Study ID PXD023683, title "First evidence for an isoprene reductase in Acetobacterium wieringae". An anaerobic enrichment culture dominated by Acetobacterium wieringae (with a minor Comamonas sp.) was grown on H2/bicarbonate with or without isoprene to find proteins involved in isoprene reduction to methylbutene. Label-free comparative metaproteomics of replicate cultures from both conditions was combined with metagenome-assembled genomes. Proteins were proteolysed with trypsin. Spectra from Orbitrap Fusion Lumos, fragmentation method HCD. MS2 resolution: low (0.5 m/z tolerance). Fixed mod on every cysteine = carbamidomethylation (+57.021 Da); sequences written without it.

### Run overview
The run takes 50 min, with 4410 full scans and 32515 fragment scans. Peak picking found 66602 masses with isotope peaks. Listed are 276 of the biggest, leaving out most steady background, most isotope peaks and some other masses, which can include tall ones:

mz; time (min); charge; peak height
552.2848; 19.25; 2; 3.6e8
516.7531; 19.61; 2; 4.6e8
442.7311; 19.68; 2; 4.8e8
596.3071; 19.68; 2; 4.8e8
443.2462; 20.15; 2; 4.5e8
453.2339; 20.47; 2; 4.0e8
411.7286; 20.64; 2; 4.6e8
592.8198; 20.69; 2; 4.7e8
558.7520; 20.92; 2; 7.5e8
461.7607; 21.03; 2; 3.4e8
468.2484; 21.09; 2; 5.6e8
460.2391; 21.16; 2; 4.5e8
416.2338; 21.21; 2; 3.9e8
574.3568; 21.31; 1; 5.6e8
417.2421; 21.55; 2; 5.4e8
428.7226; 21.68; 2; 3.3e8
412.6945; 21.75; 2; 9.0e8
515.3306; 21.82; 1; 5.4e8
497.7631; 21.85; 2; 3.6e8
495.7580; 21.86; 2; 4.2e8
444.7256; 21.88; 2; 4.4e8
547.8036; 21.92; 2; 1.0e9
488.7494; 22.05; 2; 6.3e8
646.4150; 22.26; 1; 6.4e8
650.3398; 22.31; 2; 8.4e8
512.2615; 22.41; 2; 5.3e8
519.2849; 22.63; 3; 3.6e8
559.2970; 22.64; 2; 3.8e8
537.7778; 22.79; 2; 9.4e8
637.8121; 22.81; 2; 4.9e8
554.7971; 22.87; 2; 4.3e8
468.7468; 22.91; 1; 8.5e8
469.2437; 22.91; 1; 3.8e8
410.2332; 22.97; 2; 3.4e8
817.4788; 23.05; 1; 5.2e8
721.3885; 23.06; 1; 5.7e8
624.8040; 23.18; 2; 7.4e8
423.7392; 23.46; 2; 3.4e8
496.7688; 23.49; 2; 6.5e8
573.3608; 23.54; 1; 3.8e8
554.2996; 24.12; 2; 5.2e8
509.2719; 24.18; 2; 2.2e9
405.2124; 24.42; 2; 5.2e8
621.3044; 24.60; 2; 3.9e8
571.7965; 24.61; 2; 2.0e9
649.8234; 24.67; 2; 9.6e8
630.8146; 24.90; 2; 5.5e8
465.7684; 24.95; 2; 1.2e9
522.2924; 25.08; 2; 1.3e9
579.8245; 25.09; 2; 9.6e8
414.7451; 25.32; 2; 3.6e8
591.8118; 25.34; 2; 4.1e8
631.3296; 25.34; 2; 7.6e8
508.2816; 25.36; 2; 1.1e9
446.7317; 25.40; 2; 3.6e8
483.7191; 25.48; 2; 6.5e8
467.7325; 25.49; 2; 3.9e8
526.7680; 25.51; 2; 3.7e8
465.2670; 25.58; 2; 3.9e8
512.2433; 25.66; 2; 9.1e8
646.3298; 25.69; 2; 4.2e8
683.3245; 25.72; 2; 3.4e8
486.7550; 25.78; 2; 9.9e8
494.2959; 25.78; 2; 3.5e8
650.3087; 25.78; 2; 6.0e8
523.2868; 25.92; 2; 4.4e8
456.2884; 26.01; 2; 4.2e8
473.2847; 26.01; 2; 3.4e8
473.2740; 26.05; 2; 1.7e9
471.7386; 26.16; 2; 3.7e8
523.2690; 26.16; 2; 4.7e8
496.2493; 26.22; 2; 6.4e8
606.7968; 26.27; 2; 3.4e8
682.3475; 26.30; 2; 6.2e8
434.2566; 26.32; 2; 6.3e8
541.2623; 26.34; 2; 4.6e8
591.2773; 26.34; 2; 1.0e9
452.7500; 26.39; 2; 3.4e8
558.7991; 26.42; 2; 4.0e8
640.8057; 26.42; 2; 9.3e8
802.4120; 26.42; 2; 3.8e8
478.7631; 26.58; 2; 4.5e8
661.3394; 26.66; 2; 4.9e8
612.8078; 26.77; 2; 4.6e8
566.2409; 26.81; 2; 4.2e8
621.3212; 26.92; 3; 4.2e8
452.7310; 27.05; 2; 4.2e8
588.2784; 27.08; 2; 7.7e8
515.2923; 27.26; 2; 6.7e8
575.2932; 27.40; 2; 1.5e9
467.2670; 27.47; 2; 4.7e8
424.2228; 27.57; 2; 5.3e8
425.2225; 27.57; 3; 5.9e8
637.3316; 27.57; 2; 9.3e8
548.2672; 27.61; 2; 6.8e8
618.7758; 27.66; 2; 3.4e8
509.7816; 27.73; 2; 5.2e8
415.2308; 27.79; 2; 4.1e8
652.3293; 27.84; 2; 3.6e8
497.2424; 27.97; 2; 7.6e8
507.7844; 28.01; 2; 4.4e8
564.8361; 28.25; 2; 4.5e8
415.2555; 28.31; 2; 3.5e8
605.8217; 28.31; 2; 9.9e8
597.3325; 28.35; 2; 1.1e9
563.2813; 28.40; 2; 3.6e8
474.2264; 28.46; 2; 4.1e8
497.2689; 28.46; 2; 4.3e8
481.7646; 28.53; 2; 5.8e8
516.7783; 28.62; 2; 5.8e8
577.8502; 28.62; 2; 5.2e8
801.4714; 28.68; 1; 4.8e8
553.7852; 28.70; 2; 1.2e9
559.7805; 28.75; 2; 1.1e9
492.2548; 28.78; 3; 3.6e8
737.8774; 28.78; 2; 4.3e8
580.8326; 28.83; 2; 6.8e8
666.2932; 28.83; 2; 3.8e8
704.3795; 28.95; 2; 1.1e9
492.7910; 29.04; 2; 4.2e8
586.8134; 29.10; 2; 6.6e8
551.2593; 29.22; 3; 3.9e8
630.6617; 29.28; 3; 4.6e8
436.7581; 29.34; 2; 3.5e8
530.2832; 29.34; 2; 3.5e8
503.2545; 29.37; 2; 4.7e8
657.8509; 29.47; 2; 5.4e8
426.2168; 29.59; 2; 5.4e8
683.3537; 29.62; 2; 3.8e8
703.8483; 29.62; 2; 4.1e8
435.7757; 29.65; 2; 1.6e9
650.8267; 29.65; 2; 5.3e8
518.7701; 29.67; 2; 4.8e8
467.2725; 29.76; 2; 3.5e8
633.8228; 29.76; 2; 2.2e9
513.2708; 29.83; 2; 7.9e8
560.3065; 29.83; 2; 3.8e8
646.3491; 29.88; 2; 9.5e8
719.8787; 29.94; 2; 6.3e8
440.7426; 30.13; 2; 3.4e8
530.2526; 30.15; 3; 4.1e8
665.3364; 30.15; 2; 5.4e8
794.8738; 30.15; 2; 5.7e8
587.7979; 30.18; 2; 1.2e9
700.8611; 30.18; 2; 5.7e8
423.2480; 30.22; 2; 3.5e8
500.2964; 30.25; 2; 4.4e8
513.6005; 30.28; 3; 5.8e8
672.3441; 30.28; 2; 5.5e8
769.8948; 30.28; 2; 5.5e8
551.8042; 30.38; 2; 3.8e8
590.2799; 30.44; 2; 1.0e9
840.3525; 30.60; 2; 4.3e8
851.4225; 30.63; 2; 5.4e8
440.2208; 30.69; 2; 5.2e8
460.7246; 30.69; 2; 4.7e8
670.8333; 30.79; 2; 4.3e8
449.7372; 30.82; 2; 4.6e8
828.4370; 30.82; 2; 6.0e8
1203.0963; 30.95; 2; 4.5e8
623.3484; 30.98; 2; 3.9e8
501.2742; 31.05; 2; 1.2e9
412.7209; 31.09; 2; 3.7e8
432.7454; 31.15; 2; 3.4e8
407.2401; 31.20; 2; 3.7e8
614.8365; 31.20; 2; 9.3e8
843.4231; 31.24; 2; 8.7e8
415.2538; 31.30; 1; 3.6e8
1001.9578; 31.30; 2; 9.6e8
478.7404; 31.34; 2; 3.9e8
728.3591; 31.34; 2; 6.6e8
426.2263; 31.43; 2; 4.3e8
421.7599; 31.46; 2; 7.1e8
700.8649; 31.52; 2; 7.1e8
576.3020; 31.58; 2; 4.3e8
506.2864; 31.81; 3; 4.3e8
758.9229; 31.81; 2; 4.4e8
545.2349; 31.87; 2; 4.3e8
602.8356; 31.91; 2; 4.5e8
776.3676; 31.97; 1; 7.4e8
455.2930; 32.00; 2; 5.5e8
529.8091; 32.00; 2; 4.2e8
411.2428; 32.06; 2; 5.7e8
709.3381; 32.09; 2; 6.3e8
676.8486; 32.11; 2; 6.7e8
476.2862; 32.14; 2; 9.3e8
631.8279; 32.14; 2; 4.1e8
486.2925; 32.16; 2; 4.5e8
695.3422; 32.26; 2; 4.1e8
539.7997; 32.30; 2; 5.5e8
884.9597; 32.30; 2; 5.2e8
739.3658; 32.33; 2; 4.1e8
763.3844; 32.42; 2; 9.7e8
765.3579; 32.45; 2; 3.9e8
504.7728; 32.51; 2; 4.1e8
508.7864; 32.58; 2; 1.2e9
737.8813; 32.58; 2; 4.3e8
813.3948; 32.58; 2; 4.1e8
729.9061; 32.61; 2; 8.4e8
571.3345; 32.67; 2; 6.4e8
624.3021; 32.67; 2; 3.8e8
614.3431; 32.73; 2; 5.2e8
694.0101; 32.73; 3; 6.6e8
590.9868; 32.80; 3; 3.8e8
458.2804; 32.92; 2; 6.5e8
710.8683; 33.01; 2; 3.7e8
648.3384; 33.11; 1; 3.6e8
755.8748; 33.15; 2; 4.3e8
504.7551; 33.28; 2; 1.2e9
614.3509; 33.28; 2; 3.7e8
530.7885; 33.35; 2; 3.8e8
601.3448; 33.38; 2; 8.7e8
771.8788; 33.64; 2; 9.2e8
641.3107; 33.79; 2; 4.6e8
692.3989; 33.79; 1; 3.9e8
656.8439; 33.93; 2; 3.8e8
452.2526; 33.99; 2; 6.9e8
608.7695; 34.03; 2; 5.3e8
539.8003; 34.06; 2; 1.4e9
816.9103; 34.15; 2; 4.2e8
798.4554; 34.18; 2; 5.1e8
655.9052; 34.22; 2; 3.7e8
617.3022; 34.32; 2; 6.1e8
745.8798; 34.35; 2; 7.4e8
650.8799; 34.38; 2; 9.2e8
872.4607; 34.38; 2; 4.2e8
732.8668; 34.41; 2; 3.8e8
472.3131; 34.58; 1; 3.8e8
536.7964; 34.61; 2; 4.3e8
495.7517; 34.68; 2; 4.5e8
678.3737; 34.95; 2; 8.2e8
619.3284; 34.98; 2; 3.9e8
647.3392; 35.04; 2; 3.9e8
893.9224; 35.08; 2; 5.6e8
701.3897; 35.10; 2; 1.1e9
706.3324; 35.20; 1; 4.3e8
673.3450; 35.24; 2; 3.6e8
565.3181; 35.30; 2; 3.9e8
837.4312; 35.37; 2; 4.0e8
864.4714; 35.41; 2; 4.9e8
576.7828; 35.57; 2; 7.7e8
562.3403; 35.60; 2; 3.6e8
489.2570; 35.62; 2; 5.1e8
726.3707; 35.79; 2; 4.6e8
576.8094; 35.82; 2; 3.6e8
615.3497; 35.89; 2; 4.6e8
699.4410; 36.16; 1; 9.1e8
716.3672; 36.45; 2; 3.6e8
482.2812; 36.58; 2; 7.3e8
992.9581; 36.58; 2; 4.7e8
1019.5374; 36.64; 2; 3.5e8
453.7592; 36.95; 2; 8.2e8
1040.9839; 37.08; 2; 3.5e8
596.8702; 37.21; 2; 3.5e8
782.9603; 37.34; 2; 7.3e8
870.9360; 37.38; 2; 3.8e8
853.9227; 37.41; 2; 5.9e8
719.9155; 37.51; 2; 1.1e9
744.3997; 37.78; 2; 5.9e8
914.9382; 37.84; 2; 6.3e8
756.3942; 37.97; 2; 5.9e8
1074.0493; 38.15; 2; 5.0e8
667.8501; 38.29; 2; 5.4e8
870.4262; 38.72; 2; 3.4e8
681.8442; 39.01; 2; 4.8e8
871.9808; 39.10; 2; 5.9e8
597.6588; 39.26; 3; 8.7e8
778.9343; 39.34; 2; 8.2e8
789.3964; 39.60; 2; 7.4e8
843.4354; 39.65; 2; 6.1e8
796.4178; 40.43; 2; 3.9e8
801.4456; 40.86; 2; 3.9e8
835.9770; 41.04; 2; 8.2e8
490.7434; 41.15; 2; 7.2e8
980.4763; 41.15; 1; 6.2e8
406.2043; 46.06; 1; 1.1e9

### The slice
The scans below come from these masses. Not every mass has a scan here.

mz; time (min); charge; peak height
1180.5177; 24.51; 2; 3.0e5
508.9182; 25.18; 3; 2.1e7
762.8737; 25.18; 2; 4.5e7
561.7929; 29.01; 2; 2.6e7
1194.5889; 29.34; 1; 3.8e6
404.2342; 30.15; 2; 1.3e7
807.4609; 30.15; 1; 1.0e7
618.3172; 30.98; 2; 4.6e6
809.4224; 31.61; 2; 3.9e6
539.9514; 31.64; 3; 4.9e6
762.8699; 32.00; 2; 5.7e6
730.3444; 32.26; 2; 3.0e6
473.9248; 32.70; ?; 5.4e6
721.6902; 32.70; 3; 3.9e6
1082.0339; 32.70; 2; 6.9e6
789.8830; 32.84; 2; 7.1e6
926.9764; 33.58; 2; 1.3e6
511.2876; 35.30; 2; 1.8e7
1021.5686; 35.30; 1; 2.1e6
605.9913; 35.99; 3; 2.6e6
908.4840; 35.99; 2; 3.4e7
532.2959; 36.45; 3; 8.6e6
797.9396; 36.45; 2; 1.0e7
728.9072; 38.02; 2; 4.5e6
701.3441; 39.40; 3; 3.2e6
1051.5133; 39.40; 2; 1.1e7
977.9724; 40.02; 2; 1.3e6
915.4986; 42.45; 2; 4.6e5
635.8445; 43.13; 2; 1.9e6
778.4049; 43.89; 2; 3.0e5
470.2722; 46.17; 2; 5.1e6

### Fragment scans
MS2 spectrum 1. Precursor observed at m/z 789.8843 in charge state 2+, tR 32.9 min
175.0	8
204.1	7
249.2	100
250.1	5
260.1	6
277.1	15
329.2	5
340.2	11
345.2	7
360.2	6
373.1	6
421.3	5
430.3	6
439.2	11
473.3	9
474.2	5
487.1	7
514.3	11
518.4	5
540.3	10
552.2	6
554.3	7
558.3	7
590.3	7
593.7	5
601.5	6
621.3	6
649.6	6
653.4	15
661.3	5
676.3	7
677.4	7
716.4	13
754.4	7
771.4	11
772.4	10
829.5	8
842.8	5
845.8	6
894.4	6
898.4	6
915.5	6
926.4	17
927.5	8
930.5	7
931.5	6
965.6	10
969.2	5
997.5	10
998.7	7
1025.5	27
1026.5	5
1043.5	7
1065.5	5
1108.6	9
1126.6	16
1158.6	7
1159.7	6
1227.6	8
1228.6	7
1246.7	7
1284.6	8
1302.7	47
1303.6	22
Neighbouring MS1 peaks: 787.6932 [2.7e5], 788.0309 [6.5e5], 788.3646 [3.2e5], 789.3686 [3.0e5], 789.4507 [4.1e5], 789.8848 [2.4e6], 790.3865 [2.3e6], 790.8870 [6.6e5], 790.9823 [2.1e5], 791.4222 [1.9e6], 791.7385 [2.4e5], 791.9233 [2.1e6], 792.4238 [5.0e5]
Assignments: 249.2 (a2), 277.1 (b2), 360.2 (y4-17), 421.3 (b4), 514.3 (y5), 518.4 (b5-18), 621.3 (a6), 716.4 (y7), 829.5 (y8), 930.5 (y9), 1025.5 (y10-18), 1026.5 (y10-18+i), 1043.5 (y10), 1065.5 (b10), 1158.6 (y11), 1159.7 (y11+i), 1227.6 (y12-18), 1228.6 (y12-18+i), 1302.7 (y13), 1303.6 (y13+i)
Interpretation: YIGSDLTISDHVTTG
Chance of being right: 99%
Runners-up: n/a

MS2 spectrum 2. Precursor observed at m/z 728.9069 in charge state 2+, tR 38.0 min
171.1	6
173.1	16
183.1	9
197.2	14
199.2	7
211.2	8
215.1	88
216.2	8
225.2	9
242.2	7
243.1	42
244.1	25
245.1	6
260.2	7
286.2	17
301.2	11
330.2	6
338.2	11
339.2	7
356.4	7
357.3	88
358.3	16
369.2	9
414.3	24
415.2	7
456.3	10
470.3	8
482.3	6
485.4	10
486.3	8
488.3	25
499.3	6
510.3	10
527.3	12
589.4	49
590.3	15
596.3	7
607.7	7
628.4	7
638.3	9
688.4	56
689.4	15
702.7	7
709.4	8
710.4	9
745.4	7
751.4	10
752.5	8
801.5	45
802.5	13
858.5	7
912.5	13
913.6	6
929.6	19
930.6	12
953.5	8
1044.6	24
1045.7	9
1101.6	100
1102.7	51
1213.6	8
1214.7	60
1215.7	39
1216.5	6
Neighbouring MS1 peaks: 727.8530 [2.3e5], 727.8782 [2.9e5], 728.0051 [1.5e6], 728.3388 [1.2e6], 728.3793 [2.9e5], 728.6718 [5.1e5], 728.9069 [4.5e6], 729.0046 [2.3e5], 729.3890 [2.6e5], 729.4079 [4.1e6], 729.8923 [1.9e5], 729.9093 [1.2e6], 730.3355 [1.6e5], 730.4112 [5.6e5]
Assignments: 215.1 (a2), 225.2 (b2-18), 242.2 (y2-18), 243.1 (b2), 260.2 (y2), 338.2 (b3-18), 356.4 (b3), 357.3 (y3), 358.3 (y3+i), 456.3 (y8-18^2), 470.3 (y4-18), 488.3 (y4), 510.3 (b5-18), 589.4 (y5), 590.3 (y5+i), 628.4 (a6), 638.3 (b6-18), 688.4 (y6), 689.4 (y6+i), 751.4 (b7-18), 801.5 (y7), 802.5 (y7+i), 912.5 (y8-17), 913.6 (y8-17+i), 929.6 (y8), 930.6 (y8+i), 1044.6 (y9), 1045.7 (y9+i), 1101.6 (y10), 1102.7 (y10+i), 1214.7 (y11), 1215.7 (y11+i)
Interpretation: EILGDQLVTMPLK
Chance of being right: 99%
Runners-up: n/a

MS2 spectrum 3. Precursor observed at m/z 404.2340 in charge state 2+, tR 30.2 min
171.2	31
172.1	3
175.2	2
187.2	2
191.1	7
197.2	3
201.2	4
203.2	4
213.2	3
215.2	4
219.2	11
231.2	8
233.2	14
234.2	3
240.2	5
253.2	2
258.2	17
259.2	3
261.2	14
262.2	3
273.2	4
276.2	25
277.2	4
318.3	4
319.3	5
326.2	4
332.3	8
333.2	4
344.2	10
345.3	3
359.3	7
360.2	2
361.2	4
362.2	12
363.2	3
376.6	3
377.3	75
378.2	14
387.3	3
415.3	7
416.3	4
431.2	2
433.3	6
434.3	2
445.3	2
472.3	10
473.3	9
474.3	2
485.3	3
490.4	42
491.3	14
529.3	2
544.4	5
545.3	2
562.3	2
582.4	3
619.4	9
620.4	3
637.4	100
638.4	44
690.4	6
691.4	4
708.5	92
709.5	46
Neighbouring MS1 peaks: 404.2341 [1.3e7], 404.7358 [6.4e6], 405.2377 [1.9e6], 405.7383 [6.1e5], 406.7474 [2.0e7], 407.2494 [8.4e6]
Assignments: 171.2 (b2), 258.2 (y2-18), 276.2 (y2), 318.3 (b3), 359.3 (y3-18), 377.3 (y3), 378.2 (y3+i), 472.3 (y4-18), 490.4 (y4), 491.3 (y4+i), 619.4 (y5-18), 637.4 (y5), 638.4 (y5+i), 690.4 (y6-18), 708.5 (y6), 709.5 (y6+i)
Interpretation: VAFLTEK
Chance of being right: 85%
Runners-up: n/a

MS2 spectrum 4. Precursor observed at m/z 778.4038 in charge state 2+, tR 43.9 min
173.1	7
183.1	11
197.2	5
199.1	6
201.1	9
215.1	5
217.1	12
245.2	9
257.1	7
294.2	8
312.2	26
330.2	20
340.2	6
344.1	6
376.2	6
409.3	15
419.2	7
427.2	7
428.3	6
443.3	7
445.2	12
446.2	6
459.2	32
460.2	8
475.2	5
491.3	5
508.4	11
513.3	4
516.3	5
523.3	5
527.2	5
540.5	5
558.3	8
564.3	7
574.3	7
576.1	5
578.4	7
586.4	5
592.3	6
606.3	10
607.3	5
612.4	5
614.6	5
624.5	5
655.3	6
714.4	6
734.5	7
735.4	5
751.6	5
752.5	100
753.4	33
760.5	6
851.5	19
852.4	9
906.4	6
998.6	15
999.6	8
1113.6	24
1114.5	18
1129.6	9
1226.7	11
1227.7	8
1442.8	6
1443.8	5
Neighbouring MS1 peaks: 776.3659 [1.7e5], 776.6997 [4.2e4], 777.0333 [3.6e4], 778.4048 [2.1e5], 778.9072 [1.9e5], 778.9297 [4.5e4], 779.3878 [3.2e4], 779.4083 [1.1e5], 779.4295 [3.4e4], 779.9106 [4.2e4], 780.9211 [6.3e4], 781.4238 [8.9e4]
Assignments: 173.1 (a2), 183.1 (b2-18), 201.1 (b2), 294.2 (y2), 312.2 (b3-18), 330.2 (b3), 409.3 (y3), 443.3 (b4), 491.3 (y4-17), 508.4 (y4), 558.3 (b5), 655.3 (y5), 734.5 (y6-18), 752.5 (y6), 753.4 (y6+i), 851.5 (y7), 852.4 (y7+i), 998.6 (y8), 999.6 (y8+i), 1113.6 (y9), 1114.5 (y9+i), 1129.6 (b10-18), 1226.7 (y10), 1227.7 (y10+i), 1442.8 (y12), 1443.8 (y12+i)
Interpretation: ISELDFVPFVDFK
Chance of being right: 99%
Runners-up: n/a

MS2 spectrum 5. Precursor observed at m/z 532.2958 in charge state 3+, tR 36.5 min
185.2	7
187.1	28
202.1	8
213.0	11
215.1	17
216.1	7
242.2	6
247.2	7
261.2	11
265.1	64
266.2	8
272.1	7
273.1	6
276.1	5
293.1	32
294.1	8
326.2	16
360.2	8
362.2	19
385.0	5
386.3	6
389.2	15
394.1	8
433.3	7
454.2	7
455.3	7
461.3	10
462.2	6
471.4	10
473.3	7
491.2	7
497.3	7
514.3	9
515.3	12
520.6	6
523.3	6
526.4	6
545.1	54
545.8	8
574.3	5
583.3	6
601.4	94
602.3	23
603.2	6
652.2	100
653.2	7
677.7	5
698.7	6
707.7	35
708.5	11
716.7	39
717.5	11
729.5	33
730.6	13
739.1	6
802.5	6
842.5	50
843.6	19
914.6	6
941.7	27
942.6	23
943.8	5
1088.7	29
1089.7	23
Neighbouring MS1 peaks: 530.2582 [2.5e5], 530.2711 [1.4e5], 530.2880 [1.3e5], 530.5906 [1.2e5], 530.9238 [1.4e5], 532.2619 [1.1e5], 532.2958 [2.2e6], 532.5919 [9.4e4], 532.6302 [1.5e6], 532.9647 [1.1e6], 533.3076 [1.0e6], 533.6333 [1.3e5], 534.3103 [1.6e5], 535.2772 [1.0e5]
Assignments: 265.1 (a2), 293.1 (b2), 389.2 (y3), 394.1 (b3), 471.4 (y8^2), 545.1 (y9^2), 583.3 (y5-18), 601.4 (y5), 602.3 (y5+i), 652.2 (y11^2), 716.7 (y12^2), 729.5 (y6), 730.6 (y6+i), 842.5 (y7), 843.6 (y7+i), 941.7 (y8), 1088.7 (y9), 1089.7 (y9+i)
Interpretation: YETLFVLKPDLEK
Chance of being right: 99%
Runners-up: n/a

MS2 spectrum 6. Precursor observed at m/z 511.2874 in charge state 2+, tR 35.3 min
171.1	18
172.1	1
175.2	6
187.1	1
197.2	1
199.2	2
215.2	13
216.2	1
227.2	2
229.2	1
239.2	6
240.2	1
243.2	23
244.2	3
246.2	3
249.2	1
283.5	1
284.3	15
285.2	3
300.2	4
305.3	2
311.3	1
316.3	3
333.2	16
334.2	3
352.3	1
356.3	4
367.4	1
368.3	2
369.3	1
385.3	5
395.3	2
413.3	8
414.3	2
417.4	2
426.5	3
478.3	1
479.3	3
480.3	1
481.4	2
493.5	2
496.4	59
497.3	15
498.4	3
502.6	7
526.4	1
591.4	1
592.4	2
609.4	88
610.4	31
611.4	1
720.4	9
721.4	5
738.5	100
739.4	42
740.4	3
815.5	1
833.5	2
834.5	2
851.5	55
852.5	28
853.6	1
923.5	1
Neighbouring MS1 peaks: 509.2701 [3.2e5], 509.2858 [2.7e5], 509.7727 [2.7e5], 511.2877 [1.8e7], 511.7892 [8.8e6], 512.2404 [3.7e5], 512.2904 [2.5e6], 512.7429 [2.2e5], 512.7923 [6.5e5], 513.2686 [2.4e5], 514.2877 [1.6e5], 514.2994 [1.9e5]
Assignments: 171.1 (b2), 175.2 (y1), 246.2 (y2), 284.3 (b3), 305.3 (y5^2), 316.3 (y3-17), 333.2 (y3), 385.3 (a4), 413.3 (b4), 414.3 (b4+i), 426.5 (y7^2), 479.3 (y4-17), 496.4 (y4), 497.3 (y4+i), 502.6 (precursor-18^2), 609.4 (y5), 610.4 (y5+i), 720.4 (y6-18), 738.5 (y6), 739.4 (y6+i), 833.5 (y7-18), 851.5 (y7), 852.5 (y7+i)
Interpretation: GLLELYSAR
Chance of being right: 99%
Runners-up: n/a

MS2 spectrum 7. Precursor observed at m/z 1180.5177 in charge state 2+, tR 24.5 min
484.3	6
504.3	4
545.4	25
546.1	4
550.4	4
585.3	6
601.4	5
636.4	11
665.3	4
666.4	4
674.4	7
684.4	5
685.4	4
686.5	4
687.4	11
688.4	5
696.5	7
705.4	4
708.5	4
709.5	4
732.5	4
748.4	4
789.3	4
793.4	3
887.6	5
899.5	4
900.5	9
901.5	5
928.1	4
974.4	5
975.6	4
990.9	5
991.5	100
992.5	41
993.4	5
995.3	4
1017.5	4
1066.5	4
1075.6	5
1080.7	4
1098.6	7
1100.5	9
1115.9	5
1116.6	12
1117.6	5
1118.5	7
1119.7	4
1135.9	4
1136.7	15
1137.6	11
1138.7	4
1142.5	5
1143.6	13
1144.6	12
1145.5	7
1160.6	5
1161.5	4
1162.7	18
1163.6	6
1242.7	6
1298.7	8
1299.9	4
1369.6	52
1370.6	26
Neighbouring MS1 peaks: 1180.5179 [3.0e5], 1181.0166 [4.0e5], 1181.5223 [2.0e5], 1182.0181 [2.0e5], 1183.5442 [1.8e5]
Assignments: no assignments
Interpretation: no peptide assigned

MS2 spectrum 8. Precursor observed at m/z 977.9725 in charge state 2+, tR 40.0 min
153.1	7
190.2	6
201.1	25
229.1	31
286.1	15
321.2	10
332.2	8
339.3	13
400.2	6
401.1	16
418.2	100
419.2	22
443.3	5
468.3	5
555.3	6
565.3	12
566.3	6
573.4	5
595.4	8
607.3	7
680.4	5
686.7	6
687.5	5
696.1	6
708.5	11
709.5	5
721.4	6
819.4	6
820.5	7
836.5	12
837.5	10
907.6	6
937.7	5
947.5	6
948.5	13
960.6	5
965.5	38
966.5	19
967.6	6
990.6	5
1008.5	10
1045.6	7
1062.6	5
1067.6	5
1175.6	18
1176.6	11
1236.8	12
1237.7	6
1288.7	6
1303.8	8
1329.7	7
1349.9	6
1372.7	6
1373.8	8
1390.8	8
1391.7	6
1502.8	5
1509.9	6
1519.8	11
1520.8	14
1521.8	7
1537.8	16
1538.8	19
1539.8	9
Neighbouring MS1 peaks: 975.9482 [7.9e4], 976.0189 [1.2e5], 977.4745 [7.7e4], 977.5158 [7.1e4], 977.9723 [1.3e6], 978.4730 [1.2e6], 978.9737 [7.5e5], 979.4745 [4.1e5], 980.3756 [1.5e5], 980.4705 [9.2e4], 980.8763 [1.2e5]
Assignments: 190.2 (y2), 321.2 (y3), 400.2 (y4-18), 401.1 (y4-17), 418.2 (y4), 419.2 (y4+i), 565.3 (y5), 566.3 (y5+i), 595.4 (b5), 680.4 (a6), 708.5 (b6), 709.5 (b6+i), 819.4 (b7-17), 836.5 (b7), 947.5 (b8-18), 948.5 (b8-17), 965.5 (b8), 966.5 (b8+i), 990.6 (y9), 1045.6 (b9-17), 1062.6 (b9), 1175.6 (b10), 1176.6 (b10+i), 1303.8 (b11), 1372.7 (b12-18), 1373.8 (b12-17), 1390.8 (b12), 1391.7 (b12+i), 1509.9 (a13), 1519.8 (b13-18), 1520.8 (b13-17), 1521.8 (b13-17+i), 1537.8 (b13)
Interpretation: KGDFFLQEPIQSFPMGN
Chance of being right: 99%
Runners-up: n/a

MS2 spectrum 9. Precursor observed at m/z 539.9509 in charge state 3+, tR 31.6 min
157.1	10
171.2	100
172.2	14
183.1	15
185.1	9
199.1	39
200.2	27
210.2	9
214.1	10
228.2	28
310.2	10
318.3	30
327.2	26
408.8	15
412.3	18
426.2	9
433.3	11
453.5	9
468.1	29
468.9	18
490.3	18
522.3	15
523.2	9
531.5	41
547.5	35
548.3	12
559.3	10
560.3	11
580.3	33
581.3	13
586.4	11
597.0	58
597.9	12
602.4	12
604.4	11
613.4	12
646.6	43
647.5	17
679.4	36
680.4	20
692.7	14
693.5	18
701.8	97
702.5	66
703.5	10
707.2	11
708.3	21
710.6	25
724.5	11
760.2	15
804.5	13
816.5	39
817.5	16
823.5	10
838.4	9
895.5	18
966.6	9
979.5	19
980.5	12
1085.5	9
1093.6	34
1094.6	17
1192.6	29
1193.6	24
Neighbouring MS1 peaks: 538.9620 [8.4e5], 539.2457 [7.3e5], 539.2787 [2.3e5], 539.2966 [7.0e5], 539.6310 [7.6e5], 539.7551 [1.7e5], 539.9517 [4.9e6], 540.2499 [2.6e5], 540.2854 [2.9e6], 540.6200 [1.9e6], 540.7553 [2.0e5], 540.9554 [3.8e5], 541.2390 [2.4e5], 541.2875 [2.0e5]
Assignments: 171.2 (a2), 199.1 (b2), 310.2 (b3-17), 318.3 (y3), 327.2 (b3), 408.8 (y7^2), 433.3 (y4), 490.3 (y8^2), 547.5 (y9^2), 580.3 (y5), 581.3 (y5+i), 597.0 (y10^2), 646.6 (y11^2), 679.4 (y6), 680.4 (y6+i), 710.6 (y12^2), 760.2 (y13^2), 816.5 (y7), 817.5 (y7+i), 979.5 (y8), 980.5 (y8+i), 1093.6 (y9), 1094.6 (y9+i), 1192.6 (y10), 1193.6 (y10+i)
Interpretation: VVQVVNYHVFDGNK
Chance of being right: 99%
Runners-up: n/a

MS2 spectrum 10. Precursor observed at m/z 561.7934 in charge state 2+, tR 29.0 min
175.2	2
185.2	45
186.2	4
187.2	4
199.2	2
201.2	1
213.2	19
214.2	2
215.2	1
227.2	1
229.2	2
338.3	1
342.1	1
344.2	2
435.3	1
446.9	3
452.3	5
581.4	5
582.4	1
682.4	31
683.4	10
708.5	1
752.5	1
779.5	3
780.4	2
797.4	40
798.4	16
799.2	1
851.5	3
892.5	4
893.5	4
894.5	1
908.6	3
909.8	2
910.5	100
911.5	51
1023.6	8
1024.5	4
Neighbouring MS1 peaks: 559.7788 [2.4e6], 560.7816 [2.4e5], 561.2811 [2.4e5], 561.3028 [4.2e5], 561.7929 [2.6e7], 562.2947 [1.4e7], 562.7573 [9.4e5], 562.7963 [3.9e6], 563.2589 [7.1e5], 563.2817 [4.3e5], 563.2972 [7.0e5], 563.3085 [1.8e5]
Assignments: 175.2 (y1), 185.2 (a2), 213.2 (b2), 338.3 (y2), 446.9 (y7-18^2), 452.3 (y3), 581.4 (y4), 582.4 (y4+i), 682.4 (y5), 683.4 (y5+i), 779.5 (y6-18), 797.4 (y6), 798.4 (y6+i), 892.5 (y7-18), 910.5 (y7), 911.5 (y7+i), 1023.6 (y8), 1024.5 (y8+i)
Interpretation: VILDTENYR
Chance of being right: 99%
Runners-up: n/a

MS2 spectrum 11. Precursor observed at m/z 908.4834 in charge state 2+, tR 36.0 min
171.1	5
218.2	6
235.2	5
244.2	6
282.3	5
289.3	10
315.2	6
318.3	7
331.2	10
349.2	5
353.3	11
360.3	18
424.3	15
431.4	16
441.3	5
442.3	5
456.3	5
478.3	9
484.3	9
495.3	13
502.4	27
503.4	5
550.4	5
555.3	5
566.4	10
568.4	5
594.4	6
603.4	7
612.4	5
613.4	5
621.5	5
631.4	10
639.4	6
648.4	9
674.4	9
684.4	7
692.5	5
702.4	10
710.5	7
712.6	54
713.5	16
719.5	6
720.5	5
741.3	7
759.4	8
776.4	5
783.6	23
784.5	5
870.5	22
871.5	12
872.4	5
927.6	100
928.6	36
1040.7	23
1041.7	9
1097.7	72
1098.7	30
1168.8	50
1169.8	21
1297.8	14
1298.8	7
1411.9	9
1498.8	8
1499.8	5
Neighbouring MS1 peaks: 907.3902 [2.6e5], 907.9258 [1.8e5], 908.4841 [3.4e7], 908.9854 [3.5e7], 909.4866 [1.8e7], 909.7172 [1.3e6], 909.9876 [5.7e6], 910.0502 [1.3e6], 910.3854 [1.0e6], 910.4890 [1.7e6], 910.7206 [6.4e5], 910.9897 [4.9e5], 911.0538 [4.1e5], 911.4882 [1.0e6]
Assignments: 171.1 (b2), 218.2 (y2), 289.3 (y3), 318.3 (b3), 360.3 (y4), 431.4 (y5), 484.3 (y6-18), 502.4 (y6), 503.4 (y6+i), 631.4 (b6-17), 648.4 (b6), 702.4 (b7-17), 712.6 (y8), 713.5 (y8+i), 719.5 (b7), 759.4 (b8-17), 776.4 (b8), 783.6 (y9), 784.5 (y9+i), 870.5 (y10), 927.6 (y11), 928.6 (y11+i), 1040.7 (y12), 1041.7 (y12+i), 1097.7 (y13), 1098.7 (y13+i), 1168.8 (y14), 1169.8 (y14+i), 1297.8 (y15), 1298.8 (y15+i), 1411.9 (y16), 1498.8 (y17), 1499.8 (y17+i)
Interpretation: GIFSNEAGLGSAPIAAAAAK
Chance of being right: 99%
Runners-up: n/a

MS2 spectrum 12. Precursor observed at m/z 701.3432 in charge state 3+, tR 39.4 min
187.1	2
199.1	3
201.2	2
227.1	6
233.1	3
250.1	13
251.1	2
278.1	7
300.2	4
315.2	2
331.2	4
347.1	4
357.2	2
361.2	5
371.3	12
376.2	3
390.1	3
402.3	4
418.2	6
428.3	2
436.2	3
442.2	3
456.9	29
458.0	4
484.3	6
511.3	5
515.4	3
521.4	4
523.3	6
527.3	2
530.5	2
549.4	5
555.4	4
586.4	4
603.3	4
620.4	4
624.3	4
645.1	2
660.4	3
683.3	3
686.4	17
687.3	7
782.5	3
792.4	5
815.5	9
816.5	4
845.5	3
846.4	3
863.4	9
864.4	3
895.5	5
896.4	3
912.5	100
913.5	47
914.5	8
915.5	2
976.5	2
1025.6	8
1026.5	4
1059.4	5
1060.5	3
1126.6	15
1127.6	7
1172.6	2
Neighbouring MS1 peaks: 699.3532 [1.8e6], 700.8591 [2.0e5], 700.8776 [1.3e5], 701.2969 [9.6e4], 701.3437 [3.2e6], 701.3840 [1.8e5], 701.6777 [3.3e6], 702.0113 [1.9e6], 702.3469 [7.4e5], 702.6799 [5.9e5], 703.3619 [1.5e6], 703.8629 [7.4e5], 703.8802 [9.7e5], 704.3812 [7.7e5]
Assignments: 250.1 (a2), 278.1 (b2), 347.1 (b3-18), 376.2 (y3), 418.2 (b4-18), 436.2 (b4), 456.9 (y7^2), 523.3 (y4), 549.4 (b5), 603.3 (b6-17), 686.4 (y5), 687.3 (y5+i), 792.4 (b8), 815.5 (y6), 816.5 (y6+i), 845.5 (b9-18), 863.4 (b9), 864.4 (b9+i), 895.5 (y7-17), 896.4 (y7-17+i), 912.5 (y7), 913.5 (y7+i), 976.5 (b10), 1025.6 (y8), 1026.5 (y8+i), 1126.6 (y9), 1127.6 (y9+i), 1172.6 (b12-18)
Interpretation: NYSAIAGDAITIPEYFSNR
Chance of being right: 99%
Runners-up: n/a

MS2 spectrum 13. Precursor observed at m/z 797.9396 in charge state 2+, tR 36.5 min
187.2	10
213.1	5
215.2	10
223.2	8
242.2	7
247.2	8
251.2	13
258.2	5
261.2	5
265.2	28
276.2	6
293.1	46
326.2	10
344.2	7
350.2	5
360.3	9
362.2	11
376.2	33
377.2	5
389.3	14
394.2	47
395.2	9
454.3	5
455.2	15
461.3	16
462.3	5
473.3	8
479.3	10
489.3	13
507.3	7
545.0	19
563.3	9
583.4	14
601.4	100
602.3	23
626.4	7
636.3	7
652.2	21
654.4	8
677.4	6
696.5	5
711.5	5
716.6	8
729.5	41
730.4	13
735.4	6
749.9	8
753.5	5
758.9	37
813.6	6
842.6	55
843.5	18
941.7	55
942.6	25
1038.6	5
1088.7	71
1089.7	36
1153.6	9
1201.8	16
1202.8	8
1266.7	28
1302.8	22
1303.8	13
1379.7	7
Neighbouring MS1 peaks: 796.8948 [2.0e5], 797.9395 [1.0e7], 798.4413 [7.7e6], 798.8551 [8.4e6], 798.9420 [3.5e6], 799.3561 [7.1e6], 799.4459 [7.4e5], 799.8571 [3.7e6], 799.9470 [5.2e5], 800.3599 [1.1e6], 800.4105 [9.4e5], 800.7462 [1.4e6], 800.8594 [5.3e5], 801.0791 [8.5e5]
The same neutral mass as scan 5, at another charge and at about the same time. The peaks in common include that scan's y5, y6, y7, y8, y9, y9^2, y11^2 and y12^2.
Assignments: 258.2 (y2-18), 265.2 (a2), 276.2 (y2), 293.1 (b2), 376.2 (b3-18), 389.3 (y3), 394.2 (b3), 395.2 (b3+i), 479.3 (a4), 489.3 (b4-18), 507.3 (b4), 545.0 (y9^2), 583.4 (y5-18), 601.4 (y5), 602.3 (y5+i), 626.4 (a5), 636.3 (b5-18), 652.2 (y11^2), 654.4 (b5), 711.5 (y6-18), 716.6 (y12^2), 729.5 (y6), 730.4 (y6+i), 735.4 (b6-18), 753.5 (b6), 842.6 (y7), 843.5 (y7+i), 941.7 (y8), 942.6 (y8+i), 1088.7 (y9), 1089.7 (y9+i), 1201.8 (y10), 1202.8 (y10+i), 1302.8 (y11), 1303.8 (y11+i)
Interpretation: YETLFVLKPDLEK
Chance of being right: 99%
Runners-up: n/a

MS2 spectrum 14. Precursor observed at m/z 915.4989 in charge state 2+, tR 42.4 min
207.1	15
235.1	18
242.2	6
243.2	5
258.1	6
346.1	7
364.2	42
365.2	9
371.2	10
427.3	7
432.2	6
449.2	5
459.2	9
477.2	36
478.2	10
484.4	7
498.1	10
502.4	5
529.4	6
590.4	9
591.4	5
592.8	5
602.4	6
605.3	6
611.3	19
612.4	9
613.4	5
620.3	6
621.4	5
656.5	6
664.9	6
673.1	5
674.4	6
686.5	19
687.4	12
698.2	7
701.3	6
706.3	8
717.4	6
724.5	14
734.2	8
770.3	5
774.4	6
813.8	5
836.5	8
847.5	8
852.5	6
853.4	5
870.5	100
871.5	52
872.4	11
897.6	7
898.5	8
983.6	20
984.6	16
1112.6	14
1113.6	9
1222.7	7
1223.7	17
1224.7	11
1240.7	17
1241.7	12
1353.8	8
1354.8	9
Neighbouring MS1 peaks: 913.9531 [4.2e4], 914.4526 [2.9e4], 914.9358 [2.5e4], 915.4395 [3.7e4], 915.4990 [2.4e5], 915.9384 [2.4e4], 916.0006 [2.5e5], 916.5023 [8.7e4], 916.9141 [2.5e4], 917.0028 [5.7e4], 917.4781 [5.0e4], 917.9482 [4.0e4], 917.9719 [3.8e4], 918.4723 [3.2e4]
Assignments: 207.1 (a2), 235.1 (b2), 242.2 (y2-18), 346.1 (b3-18), 364.2 (b3), 365.2 (b3+i), 449.2 (a4), 459.2 (b4-18), 477.2 (b4), 478.2 (b4+i), 484.4 (y4-18), 502.4 (y4), 590.4 (b5), 686.5 (y6), 701.3 (b6-17), 734.2 (y13^2), 847.5 (b7), 852.5 (y8-18), 870.5 (y8), 871.5 (y8+i), 983.6 (y9), 1112.6 (y10), 1113.6 (y10+i), 1222.7 (y11-18), 1223.7 (b11-18 or y11-17), 1240.7 (y11), 1241.7 (b11), 1353.8 (y12)
Interpretation: SFELIQEIPSPSEILK
Chance of being right: 99%
Runners-up: n/a

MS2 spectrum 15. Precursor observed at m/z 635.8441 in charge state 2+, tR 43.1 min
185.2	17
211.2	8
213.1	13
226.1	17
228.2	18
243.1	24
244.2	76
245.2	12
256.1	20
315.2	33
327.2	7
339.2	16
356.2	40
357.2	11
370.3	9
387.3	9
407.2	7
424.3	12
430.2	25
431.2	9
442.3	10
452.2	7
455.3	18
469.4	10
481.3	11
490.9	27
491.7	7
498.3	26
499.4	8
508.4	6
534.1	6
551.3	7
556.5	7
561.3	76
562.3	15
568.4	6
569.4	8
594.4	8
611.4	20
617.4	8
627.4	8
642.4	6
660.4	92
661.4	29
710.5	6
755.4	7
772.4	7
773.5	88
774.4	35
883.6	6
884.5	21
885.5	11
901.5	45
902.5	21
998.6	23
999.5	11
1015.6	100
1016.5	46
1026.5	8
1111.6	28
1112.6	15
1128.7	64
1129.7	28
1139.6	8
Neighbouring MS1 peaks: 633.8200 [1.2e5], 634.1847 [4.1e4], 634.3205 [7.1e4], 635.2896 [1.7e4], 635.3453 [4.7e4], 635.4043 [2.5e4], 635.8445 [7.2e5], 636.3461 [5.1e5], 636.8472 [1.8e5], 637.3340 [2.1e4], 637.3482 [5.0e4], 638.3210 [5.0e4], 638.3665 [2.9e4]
Assignments: 226.1 (y2-18), 228.2 (a2), 244.2 (y2), 256.1 (b2), 315.2 (y3), 370.3 (b3), 387.3 (y7^2), 430.2 (y4), 431.2 (y4+i), 481.3 (b4-17), 498.3 (b4), 499.4 (b4+i), 508.4 (y9^2), 561.3 (y5), 562.3 (y5+i), 594.4 (b5-17), 611.4 (b5), 642.4 (y6-18), 660.4 (y6), 661.4 (y6+i), 710.5 (b6), 755.4 (y7-18), 773.5 (y7), 774.4 (y7+i), 883.6 (y8-18), 884.5 (y8-17), 885.5 (y8-17+i), 901.5 (y8), 902.5 (y8+i), 998.6 (y9-17), 999.5 (y9-17+i), 1015.6 (y9), 1016.5 (y9+i), 1111.6 (y10-17), 1112.6 (y10-17+i), 1128.7 (y10), 1129.7 (y10+i)
Interpretation: [+43.0058]-VLNQLVMDAPK
Chance of being right: 75%
Runners-up: n/a

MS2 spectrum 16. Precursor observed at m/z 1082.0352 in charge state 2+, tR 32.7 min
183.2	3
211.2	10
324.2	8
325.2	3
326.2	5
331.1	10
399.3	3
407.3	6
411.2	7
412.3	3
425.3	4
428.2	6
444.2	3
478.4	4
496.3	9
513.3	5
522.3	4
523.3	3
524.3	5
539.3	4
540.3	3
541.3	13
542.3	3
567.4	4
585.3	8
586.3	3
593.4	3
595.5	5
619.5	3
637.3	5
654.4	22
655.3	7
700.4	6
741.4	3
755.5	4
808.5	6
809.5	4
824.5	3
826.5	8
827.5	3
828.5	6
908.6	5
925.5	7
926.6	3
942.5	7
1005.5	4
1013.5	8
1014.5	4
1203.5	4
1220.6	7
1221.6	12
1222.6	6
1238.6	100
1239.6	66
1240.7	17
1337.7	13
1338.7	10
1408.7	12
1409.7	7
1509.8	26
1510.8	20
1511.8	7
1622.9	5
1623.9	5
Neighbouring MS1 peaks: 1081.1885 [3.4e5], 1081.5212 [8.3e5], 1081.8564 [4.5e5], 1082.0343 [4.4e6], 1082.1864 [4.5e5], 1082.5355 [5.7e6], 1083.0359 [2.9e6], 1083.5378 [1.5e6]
Assignments: 331.1 (b3), 411.2 (b4-17), 428.2 (b4), 513.3 (a5), 524.3 (b5-17), 541.3 (b5), 542.3 (b5+i), 585.3 (y5), 586.3 (y5+i), 637.3 (b6-17), 654.4 (b6), 655.3 (b6+i), 700.4 (y6), 808.5 (b8-18), 826.5 (b8), 827.5 (b8+i), 828.5 (y7), 908.6 (b9-17), 925.5 (b9), 926.6 (b9+i), 942.5 (y8), 1005.5 (b10-17), 1013.5 (y9), 1014.5 (y9+i), 1220.6 (y11-18), 1221.6 (b12 or y11-17), 1238.6 (y11), 1239.6 (y11+i), 1337.7 (y12), 1338.7 (y12+i), 1408.7 (y13), 1409.7 (y13+i), 1509.8 (y14), 1510.8 (y14+i), 1622.9 (y15), 1623.9 (y15+i)
Interpretation: TNDPLITAVPQANQDSYTSK
Chance of being right: 99%
Runners-up: n/a

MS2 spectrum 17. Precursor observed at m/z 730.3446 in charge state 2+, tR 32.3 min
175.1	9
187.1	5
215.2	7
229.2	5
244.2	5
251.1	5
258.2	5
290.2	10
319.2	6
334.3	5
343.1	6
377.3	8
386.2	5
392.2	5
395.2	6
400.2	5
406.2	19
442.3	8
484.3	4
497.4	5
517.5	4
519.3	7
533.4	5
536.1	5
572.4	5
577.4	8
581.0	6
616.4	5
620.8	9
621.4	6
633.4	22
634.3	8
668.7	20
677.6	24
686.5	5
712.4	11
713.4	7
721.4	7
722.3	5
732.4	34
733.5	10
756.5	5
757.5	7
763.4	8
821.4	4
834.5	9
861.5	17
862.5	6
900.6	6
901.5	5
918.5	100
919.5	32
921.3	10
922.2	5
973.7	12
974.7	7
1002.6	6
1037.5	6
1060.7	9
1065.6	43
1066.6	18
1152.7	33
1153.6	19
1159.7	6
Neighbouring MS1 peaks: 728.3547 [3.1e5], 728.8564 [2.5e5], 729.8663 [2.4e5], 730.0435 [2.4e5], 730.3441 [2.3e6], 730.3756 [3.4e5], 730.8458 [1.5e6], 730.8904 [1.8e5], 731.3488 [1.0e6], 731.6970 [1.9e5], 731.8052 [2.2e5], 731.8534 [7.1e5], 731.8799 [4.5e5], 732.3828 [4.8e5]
Assignments: 175.1 (y1), 244.2 (y2-18), 290.2 (b3-18), 319.2 (y3), 377.3 (b4-18), 395.2 (b4), 406.2 (y4), 519.3 (y5), 533.4 (y10^2), 616.4 (y6-17), 633.4 (y6), 634.3 (y6+i), 721.4 (precursor-18^2), 732.4 (y7), 733.5 (y7+i), 861.5 (y8), 862.5 (y8+i), 900.6 (y9-18), 918.5 (y9), 919.5 (y9+i), 1037.5 (b10-17), 1065.6 (y10), 1066.6 (y10+i), 1152.7 (y11), 1153.6 (y11+i)
Interpretation: GSYSFGEVNISGSR
Chance of being right: 99%
Runners-up: n/a

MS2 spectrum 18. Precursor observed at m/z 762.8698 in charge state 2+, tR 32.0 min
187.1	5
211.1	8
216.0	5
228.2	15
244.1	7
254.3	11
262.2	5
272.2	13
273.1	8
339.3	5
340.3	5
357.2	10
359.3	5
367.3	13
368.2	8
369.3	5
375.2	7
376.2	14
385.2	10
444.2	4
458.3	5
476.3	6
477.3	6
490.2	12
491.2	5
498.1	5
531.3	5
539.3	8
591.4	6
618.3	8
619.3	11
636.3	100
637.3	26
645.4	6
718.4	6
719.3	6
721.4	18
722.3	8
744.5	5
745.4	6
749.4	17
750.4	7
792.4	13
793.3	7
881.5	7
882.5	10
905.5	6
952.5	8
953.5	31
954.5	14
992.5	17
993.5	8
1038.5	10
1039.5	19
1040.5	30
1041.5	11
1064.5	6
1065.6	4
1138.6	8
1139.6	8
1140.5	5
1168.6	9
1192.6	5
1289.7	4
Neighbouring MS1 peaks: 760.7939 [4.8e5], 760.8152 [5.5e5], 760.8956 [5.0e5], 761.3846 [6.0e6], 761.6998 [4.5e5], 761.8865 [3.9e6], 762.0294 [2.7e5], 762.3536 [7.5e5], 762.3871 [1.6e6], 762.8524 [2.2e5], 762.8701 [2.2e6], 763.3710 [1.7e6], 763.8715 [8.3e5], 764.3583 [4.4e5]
Assignments: 211.1 (b2-17), 228.2 (b2), 244.1 (y2-18), 262.2 (y2), 339.3 (b3-18), 340.3 (b3-17), 357.2 (b3), 375.2 (y6^2), 376.2 (y3), 444.2 (b4), 539.3 (y4), 618.3 (y5-18), 619.3 (y5-17), 636.3 (y5), 637.3 (y5+i), 749.4 (y6), 750.4 (y6+i), 953.5 (y8), 954.5 (y8+i), 1064.5 (y9-17), 1065.6 (y9-17+i), 1168.6 (y10)
Interpretation: LNESQGFLPYNDK
Chance of being right: 99%
Runners-up: n/a

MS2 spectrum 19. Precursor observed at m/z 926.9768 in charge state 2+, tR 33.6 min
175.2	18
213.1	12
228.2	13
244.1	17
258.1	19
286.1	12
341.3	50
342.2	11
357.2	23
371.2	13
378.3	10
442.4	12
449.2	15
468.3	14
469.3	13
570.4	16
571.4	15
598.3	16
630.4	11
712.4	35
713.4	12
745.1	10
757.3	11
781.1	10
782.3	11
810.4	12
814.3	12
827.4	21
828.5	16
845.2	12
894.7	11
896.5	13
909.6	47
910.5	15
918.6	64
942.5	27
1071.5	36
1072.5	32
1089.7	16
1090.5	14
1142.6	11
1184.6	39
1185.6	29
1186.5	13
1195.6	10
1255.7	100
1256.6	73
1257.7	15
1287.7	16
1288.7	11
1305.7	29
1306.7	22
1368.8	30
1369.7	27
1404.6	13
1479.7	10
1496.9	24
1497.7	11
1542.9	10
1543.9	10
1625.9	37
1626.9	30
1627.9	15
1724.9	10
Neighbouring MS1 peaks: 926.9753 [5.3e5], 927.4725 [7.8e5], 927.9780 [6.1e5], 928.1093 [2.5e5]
Assignments: 175.2 (y1), 228.2 (b2), 286.1 (y2-17), 357.2 (b3), 468.3 (b4-17), 570.4 (a5), 598.3 (b5), 712.4 (y5), 713.4 (y5+i), 810.4 (y6-17), 827.4 (y6), 942.5 (y7), 1071.5 (y8), 1184.6 (y9), 1185.6 (y9+i), 1255.7 (y10), 1256.6 (y10+i), 1287.7 (b11-17), 1288.7 (b11-17+i), 1368.8 (y11), 1369.7 (y11+i), 1496.9 (y12), 1497.7 (y12+i), 1625.9 (y13), 1626.9 (y13+i), 1724.9 (y14)
Interpretation: KVEQIALEDDYFVQR
Chance of being right: 99%
Runners-up: n/a

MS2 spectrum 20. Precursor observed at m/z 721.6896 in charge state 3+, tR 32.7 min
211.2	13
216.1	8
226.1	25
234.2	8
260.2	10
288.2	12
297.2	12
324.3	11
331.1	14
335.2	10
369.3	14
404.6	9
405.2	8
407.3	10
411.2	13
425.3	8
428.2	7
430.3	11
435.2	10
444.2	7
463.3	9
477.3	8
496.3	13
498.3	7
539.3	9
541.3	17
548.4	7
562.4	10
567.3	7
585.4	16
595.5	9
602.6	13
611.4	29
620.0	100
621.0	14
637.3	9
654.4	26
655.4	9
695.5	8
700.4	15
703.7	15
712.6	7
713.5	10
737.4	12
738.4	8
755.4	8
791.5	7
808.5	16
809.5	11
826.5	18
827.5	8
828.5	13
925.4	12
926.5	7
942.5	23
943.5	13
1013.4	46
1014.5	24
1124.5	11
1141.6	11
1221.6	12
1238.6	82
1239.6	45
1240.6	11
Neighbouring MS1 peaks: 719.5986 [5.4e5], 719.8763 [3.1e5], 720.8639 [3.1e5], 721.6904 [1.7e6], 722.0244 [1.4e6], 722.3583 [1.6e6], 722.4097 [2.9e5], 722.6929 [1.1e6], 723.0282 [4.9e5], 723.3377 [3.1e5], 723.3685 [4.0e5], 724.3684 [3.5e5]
The same neutral mass as scan 16, at another charge and at about the same time. The peaks in common include scan 16's b6, b8, y5, y6, y7, y8, y9 and y11.
Assignments: 216.1 (b2), 234.2 (y2), 331.1 (b3), 335.2 (y3), 411.2 (b4-17), 428.2 (b4), 498.3 (y4), 541.3 (b5), 562.4 (y10-18^2), 585.4 (y5), 602.6 (b12-18^2), 620.0 (y11^2), 637.3 (b6-17), 654.4 (b6), 655.4 (b6+i), 700.4 (y6), 737.4 (b7-18), 808.5 (b8-18), 826.5 (b8), 827.5 (b8+i), 828.5 (y7), 925.4 (y8-17 or b9), 942.5 (y8), 943.5 (y8+i), 1013.4 (y9), 1014.5 (y9+i), 1124.5 (y10-17), 1141.6 (y10), 1221.6 (b12 or y11-17), 1238.6 (y11), 1239.6 (y11+i)
Interpretation: TNDPLITAVPQANQDSYTSK
Chance of being right: 99%
Runners-up: n/a

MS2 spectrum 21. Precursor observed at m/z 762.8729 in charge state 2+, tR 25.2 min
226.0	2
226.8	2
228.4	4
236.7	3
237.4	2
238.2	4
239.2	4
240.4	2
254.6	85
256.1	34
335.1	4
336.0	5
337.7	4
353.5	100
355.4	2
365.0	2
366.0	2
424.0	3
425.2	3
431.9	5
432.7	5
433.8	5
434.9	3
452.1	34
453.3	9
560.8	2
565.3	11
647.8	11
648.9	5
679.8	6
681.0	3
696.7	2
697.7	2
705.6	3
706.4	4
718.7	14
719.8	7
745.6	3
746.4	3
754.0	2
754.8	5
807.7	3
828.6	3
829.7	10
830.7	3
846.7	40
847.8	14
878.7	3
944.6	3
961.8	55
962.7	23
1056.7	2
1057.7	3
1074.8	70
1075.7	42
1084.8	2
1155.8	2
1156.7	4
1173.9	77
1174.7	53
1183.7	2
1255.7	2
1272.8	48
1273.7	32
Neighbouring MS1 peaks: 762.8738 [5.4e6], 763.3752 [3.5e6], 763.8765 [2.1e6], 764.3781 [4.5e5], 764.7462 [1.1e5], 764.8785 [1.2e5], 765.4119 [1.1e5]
Assignments: 424.0 (y8^2), 679.8 (b6), 705.6 (y13^2), 718.7 (y7), 719.8 (y7+i), 807.7 (b7), 828.6 (y8-18), 829.7 (y8-17), 830.7 (y8-17+i), 846.7 (y8), 847.8 (y8+i), 878.7 (b8), 944.6 (y9-17), 961.8 (y9), 962.7 (y9+i), 1056.7 (y10-18), 1057.7 (y10-17), 1074.8 (y10), 1075.7 (y10+i), 1155.8 (y11-18), 1156.7 (y11-17), 1173.9 (y11), 1174.7 (y11+i), 1272.8 (y12), 1273.7 (y12+i)
Interpretation: DHVVLDQASEAQGR
Chance of being right: 99%
Runners-up: n/a

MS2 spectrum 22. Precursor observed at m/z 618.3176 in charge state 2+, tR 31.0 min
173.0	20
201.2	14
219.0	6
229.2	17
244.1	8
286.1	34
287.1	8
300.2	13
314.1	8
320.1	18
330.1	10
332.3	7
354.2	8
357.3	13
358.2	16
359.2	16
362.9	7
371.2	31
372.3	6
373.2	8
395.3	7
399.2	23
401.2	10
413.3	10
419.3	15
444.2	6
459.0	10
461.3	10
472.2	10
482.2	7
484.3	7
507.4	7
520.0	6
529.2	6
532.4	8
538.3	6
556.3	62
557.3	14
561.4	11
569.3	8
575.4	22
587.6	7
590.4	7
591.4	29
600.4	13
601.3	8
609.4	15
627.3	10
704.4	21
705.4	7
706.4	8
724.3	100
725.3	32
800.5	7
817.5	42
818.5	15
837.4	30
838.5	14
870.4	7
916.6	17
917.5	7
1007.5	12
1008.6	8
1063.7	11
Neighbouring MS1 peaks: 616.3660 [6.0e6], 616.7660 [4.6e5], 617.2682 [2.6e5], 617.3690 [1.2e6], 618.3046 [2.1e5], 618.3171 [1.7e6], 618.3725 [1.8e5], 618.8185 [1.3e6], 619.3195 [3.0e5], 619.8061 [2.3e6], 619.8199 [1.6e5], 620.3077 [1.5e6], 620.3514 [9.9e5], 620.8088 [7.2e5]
Assignments: 201.2 (a2), 229.2 (b2), 286.1 (b3), 314.1 (y6^2), 330.1 (y3), 362.9 (y7^2), 371.2 (a4), 399.2 (b4), 419.3 (y8^2), 484.3 (a5), 538.3 (y5-18), 556.3 (y5), 557.3 (y5+i), 591.4 (b6-18), 627.3 (y6), 706.4 (y7-18), 724.3 (y7), 725.3 (y7+i), 837.4 (y8), 838.5 (y8+i), 1007.5 (y10), 1008.6 (y10+i)
Interpretation: VEGILPAPESSH
Chance of being right: 99%
Runners-up: n/a

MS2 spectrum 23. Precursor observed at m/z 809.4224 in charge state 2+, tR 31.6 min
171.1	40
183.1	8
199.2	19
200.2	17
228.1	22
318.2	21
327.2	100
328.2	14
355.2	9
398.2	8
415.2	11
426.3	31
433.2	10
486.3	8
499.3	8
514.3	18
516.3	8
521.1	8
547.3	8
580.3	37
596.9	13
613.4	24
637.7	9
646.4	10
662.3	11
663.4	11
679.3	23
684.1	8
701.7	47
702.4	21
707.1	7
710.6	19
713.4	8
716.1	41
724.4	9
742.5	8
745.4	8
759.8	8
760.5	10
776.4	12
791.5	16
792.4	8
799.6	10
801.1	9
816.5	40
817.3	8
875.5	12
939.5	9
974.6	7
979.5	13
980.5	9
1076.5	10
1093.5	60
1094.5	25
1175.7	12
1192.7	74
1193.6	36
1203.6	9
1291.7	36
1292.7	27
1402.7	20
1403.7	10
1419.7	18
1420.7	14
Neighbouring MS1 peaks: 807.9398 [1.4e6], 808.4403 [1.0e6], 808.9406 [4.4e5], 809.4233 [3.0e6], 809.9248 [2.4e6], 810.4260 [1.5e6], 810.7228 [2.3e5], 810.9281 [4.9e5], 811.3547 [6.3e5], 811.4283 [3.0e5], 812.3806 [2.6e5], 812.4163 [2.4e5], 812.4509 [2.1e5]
Same neutral mass as scan 9, at another charge and at about the same time. Recurring here: that scan's y7, y8, y9, y9^2, y10, y10^2, y11^2 and y12^2.
Assignments: 171.1 (a2), 199.2 (b2), 318.2 (y3), 327.2 (b3), 398.2 (a4), 415.2 (y4-18), 426.3 (b4), 433.2 (y4), 547.3 (y9^2), 580.3 (y5), 596.9 (y10^2), 646.4 (y11^2), 662.3 (y6-17), 679.3 (y6), 710.6 (y12^2), 816.5 (y7), 817.3 (y7+i), 939.5 (b8), 979.5 (y8), 980.5 (y8+i), 1076.5 (y9-17), 1093.5 (y9), 1094.5 (y9+i), 1192.7 (y10), 1193.6 (y10+i), 1291.7 (y11), 1292.7 (y11+i), 1402.7 (y12-17), 1403.7 (y12-17+i), 1419.7 (y12), 1420.7 (y12+i)
Interpretation: VVQVVNYHVFDGNK
Chance of being right: 99%
Runners-up: n/a

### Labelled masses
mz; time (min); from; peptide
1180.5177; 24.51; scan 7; unlabelled
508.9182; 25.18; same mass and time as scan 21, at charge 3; DHVVLDQASEAQGR
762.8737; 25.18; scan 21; DHVVLDQASEAQGR
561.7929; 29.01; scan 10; VILDTENYR
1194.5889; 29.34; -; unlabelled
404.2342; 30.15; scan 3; VAFLTEK
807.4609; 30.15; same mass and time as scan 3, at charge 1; VAFLTEK
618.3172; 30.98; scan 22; VEGILPAPESSH
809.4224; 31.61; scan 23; VVQVVNYHVFDGNK
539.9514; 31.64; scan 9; VVQVVNYHVFDGNK
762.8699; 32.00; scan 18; LNESQGFLPYNDK
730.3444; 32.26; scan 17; GSYSFGEVNISGSR
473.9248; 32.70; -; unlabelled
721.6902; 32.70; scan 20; TNDPLITAVPQANQDSYTSK
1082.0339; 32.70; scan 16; TNDPLITAVPQANQDSYTSK
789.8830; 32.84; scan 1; YIGSDLTISDHVTTG
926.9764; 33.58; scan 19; KVEQIALEDDYFVQR
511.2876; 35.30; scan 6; GLLELYSAR
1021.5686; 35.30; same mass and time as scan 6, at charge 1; GLLELYSAR
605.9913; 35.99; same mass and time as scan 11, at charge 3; GIFSNEAGLGSAPIAAAAAK
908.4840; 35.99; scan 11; GIFSNEAGLGSAPIAAAAAK
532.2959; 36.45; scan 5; YETLFVLKPDLEK
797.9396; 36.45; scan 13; YETLFVLKPDLEK
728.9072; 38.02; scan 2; EILGDQLVTMPLK
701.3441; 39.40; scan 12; NYSAIAGDAITIPEYFSNR
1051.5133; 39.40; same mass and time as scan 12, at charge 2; NYSAIAGDAITIPEYFSNR
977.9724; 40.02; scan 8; KGDFFLQEPIQSFPMGN
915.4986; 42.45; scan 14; SFELIQEIPSPSEILK
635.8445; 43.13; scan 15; [+43.0058]-VLNQLVMDAPK (uncertain)
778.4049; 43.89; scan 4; ISELDFVPFVDFK
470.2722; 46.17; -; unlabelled